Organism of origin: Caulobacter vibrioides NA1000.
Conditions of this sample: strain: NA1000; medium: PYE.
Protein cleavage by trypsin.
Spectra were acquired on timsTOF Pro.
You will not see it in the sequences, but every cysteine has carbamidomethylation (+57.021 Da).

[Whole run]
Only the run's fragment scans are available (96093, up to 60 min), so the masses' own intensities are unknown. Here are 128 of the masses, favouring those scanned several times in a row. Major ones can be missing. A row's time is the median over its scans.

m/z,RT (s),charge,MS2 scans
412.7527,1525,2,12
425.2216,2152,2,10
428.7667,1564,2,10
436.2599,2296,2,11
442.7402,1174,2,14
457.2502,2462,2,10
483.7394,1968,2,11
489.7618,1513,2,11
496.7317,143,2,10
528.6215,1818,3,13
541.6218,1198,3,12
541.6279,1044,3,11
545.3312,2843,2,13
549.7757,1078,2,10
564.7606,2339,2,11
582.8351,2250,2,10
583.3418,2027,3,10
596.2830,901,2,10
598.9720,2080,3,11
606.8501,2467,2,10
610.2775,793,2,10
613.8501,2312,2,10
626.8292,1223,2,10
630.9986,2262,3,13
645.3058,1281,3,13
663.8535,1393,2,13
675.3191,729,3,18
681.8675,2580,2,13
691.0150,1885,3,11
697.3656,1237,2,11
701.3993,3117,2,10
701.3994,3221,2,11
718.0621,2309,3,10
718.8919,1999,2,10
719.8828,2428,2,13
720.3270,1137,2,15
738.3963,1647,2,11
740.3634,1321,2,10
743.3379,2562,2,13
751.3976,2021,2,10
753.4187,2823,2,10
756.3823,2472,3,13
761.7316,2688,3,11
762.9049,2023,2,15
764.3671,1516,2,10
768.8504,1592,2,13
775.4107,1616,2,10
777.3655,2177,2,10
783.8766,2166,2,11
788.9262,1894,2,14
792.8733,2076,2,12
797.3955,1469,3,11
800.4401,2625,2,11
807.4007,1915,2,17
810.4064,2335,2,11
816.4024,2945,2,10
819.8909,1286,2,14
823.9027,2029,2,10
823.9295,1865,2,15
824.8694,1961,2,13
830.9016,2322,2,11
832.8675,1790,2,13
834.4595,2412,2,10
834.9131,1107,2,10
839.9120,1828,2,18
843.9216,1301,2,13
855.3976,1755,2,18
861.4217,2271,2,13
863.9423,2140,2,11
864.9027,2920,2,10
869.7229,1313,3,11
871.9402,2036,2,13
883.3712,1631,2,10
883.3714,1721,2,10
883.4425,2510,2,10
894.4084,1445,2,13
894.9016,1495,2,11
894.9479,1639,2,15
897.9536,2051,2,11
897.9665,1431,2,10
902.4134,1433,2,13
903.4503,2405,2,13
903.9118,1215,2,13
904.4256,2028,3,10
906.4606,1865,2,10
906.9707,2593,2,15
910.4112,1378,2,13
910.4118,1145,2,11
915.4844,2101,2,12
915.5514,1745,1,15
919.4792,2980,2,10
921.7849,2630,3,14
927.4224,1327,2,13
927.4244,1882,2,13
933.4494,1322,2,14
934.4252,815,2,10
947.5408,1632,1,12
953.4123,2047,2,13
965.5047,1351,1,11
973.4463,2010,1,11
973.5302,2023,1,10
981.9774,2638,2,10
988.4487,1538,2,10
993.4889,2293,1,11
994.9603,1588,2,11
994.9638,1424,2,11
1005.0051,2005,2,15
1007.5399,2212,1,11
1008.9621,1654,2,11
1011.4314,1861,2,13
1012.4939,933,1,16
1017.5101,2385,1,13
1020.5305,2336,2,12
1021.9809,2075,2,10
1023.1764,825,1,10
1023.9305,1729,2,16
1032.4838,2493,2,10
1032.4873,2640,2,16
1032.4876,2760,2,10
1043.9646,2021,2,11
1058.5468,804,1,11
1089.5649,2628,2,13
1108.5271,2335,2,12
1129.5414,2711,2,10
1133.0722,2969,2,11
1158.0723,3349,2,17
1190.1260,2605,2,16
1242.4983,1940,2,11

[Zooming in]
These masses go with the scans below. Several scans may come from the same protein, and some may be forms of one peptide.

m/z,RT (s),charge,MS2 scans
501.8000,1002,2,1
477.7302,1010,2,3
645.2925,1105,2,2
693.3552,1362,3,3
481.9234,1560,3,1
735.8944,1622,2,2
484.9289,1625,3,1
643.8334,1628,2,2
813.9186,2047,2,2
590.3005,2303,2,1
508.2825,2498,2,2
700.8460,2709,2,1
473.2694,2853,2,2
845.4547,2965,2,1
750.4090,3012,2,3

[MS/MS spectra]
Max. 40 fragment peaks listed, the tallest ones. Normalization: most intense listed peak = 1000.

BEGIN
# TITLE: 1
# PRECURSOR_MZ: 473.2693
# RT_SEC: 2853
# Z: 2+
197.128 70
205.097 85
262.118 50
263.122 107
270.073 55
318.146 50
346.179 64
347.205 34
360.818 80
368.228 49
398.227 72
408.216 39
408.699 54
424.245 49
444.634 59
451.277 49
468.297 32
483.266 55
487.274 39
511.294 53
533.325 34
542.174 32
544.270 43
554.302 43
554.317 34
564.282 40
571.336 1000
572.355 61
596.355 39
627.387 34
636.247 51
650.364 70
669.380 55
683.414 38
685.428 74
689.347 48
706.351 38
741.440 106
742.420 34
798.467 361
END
Possible peptides:
#1 FGGLPWLR (prob. 95%)
Assigned peaks: 205.097: b2, 262.118: b3, 554.302: y4-NH3, 571.336: y4, 741.440: y6, 798.467: y7

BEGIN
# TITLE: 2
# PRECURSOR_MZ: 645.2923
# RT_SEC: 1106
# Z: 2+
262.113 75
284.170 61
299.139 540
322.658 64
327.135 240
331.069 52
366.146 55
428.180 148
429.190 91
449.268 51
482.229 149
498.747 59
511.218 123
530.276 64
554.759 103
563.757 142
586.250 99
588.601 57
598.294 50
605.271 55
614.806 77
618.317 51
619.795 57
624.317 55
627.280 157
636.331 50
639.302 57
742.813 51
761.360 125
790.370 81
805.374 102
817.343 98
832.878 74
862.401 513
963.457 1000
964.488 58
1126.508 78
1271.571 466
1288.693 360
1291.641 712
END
Possible peptides: not identified

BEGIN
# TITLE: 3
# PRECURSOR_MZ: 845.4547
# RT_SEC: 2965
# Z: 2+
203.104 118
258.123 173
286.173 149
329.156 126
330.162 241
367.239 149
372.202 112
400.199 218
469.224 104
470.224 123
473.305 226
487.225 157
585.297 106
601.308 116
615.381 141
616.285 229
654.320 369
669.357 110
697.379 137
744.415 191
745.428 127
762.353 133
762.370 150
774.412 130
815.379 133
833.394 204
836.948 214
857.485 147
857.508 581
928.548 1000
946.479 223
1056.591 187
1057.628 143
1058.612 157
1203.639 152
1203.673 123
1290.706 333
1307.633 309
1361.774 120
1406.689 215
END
Possible peptides:
#1 AAWASFQAIEAAGGVIK (prob. 99%)
Assigned peaks: 258.123: int. AW, 329.156: b3, 372.202: a4, 400.199: b4, 469.224: b5-H2O, 473.305: y5, 487.225: b5, 615.381: y7, 616.285: b6-H2O, 744.415: y8, 762.353: b7, 774.412: y15++, 815.379: b8-H2O, 833.394: b8, 836.948: parent-NH3++, 857.508: y9, 928.548: y10, 946.479: b9, 1056.591: y11, 1203.673: y12, 1290.706: y13

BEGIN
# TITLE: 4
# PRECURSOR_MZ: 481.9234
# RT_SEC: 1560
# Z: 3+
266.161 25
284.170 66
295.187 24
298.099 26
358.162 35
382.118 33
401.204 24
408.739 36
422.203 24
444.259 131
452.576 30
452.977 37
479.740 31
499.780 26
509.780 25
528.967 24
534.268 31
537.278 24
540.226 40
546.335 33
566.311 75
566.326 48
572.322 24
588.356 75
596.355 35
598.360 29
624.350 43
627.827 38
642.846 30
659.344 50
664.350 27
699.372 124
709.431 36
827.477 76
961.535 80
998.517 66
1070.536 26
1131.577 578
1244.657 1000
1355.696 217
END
Possible peptides:
#1 AQIDEAVEGSLRR (prob. 90%)
Assigned peaks: 358.162: int. IDE, 408.739: y7++, 444.259: y8++, 499.780: y9-H2O++, 540.226: b5-NH3, 588.356: y5, 1131.577: y10, 1244.657: y11, 1355.696: y12-NH3

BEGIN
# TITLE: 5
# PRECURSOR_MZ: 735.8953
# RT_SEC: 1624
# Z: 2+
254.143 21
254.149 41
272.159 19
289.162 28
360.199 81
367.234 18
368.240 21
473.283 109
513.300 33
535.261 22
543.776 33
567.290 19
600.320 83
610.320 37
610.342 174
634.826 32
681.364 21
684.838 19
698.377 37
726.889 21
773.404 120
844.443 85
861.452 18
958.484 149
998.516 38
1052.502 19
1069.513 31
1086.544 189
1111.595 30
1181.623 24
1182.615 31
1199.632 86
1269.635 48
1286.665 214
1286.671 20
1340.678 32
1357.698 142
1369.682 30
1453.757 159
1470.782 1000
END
Possible peptides:
#1 IASIQNAYHLANR (prob. 99%)
Assigned peaks: 254.149: b3-H2O, 272.159: b3, 289.162: y2, 360.199: y3, 367.234: b4-H2O, 473.283: y4, 513.300: b5, 535.261: y9-NH3++, 543.776: y9++, 600.320: y10++, 610.320: b6-NH3, 610.342: y5, 634.826: y11-H2O++, 681.364: b7-NH3, 698.377: b7, 726.889: parent-H2O++, 773.404: y6, 844.443: y7, 861.452: b8, 958.484: y8, 998.516: b9, 1069.513: y9-NH3, 1086.544: y9, 1111.595: b10, 1182.615: b11, 1199.632: y10, 1269.635: y11-NH3, 1286.665: y11, 1340.678: y12-NH3, 1357.698: y12, 1470.782: parent

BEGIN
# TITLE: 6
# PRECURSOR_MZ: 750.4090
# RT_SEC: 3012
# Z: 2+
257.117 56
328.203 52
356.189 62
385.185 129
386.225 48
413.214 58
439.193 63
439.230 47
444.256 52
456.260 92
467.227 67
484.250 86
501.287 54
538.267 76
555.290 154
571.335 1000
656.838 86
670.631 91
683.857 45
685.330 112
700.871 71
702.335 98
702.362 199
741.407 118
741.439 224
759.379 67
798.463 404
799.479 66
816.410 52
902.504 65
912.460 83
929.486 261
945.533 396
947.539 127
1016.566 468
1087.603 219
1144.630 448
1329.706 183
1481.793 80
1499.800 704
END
Relative to scan 1, the neutral mass is about 554.28 Da heavier. Recurring here: that scan's y4, y6 and y7. Shifted by that mass: that scan's b2 to 759.379 (b9 here), b3 to 816.410 (b10 here).
Possible peptides:
#1 VAGQGAAFGGLPWLR (prob. 99%)
Assigned peaks: 356.189: b4, 413.214: b5, 456.260: a6, 467.227: b6-NH3, 484.250: b6, 538.267: b7-NH3, 555.290: b7, 571.335: y4, 656.838: y13-NH3++, 685.330: b8-NH3, 700.871: y14++, 702.362: b8, 741.407: parent-H2O++, 741.439: y6, 759.379: b9, 798.463: y7, 816.410: b10, 912.460: b11-NH3, 929.486: b11, 945.533: y8, 1016.566: y9, 1087.603: y10, 1144.630: y11, 1329.706: y13

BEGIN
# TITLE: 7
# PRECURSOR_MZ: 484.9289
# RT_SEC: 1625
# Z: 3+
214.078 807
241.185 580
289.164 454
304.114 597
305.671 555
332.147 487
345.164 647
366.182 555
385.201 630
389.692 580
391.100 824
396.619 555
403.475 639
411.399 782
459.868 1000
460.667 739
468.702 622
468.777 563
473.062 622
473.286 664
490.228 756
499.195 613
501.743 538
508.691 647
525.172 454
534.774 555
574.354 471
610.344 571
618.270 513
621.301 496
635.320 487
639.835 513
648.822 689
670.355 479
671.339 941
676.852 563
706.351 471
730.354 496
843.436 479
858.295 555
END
Possible peptides: no reliable match

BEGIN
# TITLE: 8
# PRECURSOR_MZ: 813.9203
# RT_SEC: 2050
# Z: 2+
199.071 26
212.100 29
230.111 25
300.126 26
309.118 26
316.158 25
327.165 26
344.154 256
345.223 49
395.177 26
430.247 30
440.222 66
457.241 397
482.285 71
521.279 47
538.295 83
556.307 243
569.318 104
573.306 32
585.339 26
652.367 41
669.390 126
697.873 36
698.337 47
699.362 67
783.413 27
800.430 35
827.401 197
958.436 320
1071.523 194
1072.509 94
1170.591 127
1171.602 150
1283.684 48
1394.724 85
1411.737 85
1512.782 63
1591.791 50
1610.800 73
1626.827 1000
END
Possible peptides:
#1 NTQLVLMEESHLGR (prob. 99%)
Assigned peaks: 199.071: b2-NH3, 230.111: int. TQ, 316.158: a3, 344.154: b3, 345.223: y3, 457.241: b4, 482.285: y4, 538.295: b5-H2O, 556.307: b5, 569.318: y5, 652.367: b6-NH3, 669.390: b6, 698.337: b12++, 783.413: b7-NH3, 800.430: b7, 827.401: y7, 958.436: y8, 1071.523: y9, 1170.591: y10, 1171.602: y10 M+1, 1283.684: y11, 1394.724: y12-NH3, 1411.737: y12, 1512.782: y13, 1626.827: parent

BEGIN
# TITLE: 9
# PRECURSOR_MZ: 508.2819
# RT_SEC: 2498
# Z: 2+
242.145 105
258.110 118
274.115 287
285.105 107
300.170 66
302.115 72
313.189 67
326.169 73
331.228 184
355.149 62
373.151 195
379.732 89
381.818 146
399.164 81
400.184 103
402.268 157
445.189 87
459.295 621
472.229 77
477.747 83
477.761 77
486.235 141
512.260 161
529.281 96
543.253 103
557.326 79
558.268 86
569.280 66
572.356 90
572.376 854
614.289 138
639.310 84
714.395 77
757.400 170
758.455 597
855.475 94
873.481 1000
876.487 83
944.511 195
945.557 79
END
Possible peptides:
#1 AADWLGALAK (prob. 99%)
Assigned peaks: 258.110: b3, 300.170: int. WL, 302.115: int. DW, 313.189: int. GALA, 331.228: y3, 373.151: int. ADW, 379.732: y7++, 402.268: y4, 459.295: y5, 486.235: int. ADWL, 572.376: y6, 614.289: b6, 758.455: y7, 855.475: y8-H2O, 873.481: y8, 944.511: y9

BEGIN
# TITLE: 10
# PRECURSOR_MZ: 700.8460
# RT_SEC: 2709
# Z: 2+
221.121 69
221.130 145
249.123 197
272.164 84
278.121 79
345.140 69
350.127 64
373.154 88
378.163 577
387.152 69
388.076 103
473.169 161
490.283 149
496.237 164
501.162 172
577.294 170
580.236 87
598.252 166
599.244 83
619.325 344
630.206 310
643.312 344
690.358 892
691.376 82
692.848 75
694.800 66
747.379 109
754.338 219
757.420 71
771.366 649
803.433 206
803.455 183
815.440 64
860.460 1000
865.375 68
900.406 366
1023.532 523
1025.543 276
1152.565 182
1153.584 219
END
Possible peptides:
#1 TFEYGLAEIAMR (prob. 99%)
Assigned peaks: 221.130: a2, 249.123: b2, 378.163: b3, 490.283: y4, 580.236: b5-H2O, 598.252: b5, 619.325: y5, 690.358: y6, 803.455: y7, 860.460: y8, 1023.532: y9, 1152.565: y10

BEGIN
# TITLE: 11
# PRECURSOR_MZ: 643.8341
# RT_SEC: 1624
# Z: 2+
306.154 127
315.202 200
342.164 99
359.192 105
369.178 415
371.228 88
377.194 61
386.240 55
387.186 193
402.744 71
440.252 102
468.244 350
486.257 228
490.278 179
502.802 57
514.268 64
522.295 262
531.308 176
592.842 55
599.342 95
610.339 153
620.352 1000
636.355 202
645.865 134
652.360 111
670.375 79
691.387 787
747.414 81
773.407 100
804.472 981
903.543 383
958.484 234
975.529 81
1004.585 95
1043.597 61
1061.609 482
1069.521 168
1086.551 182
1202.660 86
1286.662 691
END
Relative to scan 5, the neutral mass is about 184.12 Da lighter. The peaks in common include that scan's y5, y6, y8 and y9.
Possible peptides:
#1 SIQNAYHLANR (prob. 75%)
Assigned peaks: 514.268: b5, 610.339: y5, 773.407: y6, 958.484: y8, 1069.521: y9-NH3, 1086.551: y9, 1286.662: parent

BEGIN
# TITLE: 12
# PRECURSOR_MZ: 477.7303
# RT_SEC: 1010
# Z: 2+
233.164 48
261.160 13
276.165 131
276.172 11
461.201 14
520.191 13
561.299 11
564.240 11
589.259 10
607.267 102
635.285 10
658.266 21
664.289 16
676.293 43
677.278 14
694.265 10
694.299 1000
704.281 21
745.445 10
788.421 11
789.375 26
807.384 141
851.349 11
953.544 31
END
Possible peptides:
#1 FLSESDTR (prob. 99%)
Assigned peaks: 233.164: a2, 261.160: b2, 276.165: y2, 461.201: y4-NH3, 589.259: y5-H2O, 607.267: y5, 676.293: y6-H2O, 677.278: y6-NH3, 694.299: y6, 789.375: y7-H2O, 807.384: y7

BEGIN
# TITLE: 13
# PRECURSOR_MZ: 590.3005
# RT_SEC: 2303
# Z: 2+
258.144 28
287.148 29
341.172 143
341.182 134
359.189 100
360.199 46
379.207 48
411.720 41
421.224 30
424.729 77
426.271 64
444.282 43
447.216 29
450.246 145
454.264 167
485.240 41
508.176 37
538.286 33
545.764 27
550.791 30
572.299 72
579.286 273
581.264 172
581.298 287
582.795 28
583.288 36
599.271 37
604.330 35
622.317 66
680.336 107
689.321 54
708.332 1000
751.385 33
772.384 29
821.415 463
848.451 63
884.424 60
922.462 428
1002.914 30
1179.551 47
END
Possible peptides:
#1 SGLTIEEAFGR (prob. 99%)
Assigned peaks: 258.144: b3, 341.182: b4-H2O, 359.189: b4, 379.207: y3, 450.246: y4, 454.264: b5-H2O, 579.286: y5, 581.298: parent-H2O++, 708.332: y6, 821.415: y7, 922.462: y8

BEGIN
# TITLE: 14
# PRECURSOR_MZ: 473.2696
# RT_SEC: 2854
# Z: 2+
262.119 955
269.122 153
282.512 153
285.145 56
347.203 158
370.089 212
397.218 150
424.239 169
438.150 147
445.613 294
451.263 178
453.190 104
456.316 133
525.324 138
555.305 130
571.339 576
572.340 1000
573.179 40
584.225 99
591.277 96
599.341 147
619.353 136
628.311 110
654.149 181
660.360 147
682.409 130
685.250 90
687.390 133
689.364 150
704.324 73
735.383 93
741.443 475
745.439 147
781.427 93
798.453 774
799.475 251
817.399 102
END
Same precursor as scan 1 and at about the same time. Shared peaks include that scan's b3, y4, y6 and y7.
Possible peptides:
#1 FGGLPWLR (prob. 98%)
Assigned peaks: 262.119: b3, 571.339: y4, 741.443: y6, 781.427: y7-NH3, 798.453: y7

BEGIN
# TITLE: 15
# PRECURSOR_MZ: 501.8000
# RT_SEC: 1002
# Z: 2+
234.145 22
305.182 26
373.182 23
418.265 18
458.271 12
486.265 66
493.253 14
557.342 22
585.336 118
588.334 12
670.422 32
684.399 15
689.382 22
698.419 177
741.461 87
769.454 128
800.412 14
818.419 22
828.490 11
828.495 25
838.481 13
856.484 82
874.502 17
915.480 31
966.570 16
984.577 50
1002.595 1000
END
Possible peptides:
#1 RSEIVLASK (prob. 99%)
Assigned peaks: 234.145: y2, 305.182: y3, 373.182: b3, 418.265: y4, 458.271: a4, 486.265: b4, 557.342: a5, 585.336: b5, 670.422: a6, 698.419: b6, 741.461: a7, 769.454: b7, 828.490: y8-H2O, 838.481: b8-H2O, 856.484: b8, 1002.595: parent
Likely interfering peptide: SPETLDNVK (2+), giving 588.334: y5, 689.382: y6, 818.419: y7, 915.480: y8

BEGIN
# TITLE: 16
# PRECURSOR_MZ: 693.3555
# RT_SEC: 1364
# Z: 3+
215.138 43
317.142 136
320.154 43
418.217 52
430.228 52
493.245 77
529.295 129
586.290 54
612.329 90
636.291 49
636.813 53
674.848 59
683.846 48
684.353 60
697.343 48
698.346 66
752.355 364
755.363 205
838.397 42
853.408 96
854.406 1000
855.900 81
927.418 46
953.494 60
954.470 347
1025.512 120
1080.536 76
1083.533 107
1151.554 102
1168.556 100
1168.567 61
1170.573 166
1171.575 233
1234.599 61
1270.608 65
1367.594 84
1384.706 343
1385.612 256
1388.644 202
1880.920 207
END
Possible peptides: unassigned

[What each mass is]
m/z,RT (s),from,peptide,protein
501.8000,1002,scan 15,RSEIVLASK,Tas protein (A0A0H3CEA3)
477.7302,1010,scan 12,FLSESDTR,Tas protein (A0A0H3CEA3)
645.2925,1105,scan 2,not assigned,-
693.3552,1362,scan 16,not assigned,-
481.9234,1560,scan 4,AQIDEAVEGSLRR,Tas protein (A0A0H3CEA3)
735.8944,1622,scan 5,IASIQNAYHLANR,Tas protein (A0A0H3CEA3)
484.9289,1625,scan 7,not assigned,-
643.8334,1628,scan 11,SIQNAYHLANR (uncertain),"Tas protein (A0A0H3CEA3), if the peptide is right"
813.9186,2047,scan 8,NTQLVLMEESHLGR,Methylmalonyl-CoA mutase beta subunit (A0A0H3C946)
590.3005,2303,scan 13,SGLTIEEAFGR,Methylmalonyl-CoA mutase beta subunit (A0A0H3C946)
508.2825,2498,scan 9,AADWLGALAK,Methylmalonyl-CoA mutase beta subunit (A0A0H3C946)
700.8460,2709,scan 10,TFEYGLAEIAMR,Tas protein (A0A0H3CEA3)
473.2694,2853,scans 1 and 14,FGGLPWLR,Tas protein (A0A0H3CEA3)
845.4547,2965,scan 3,AAWASFQAIEAAGGVIK,Methylmalonyl-CoA mutase beta subunit (A0A0H3C946)
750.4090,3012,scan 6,VAGQGAAFGGLPWLR,Tas protein (A0A0H3CEA3)

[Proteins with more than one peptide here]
- Scans 1, 4, 5, 6, 10, 12, 14 and 15: 7 peptides of Tas protein (CCNA_03777, A0A0H3CEA3). These scans cover residues 79-102, 113-125, 193-200 and 205-229 of its 350 residues. Scan 11 may belong here too.
- Scans 3, 8, 9 and 13: 4 peptides of Methylmalonyl-CoA mutase beta subunit (CCNA_02458, A0A0H3C946). These scans cover residues 146-155, 241-251, 349-362 and 383-399 of its 483 residues.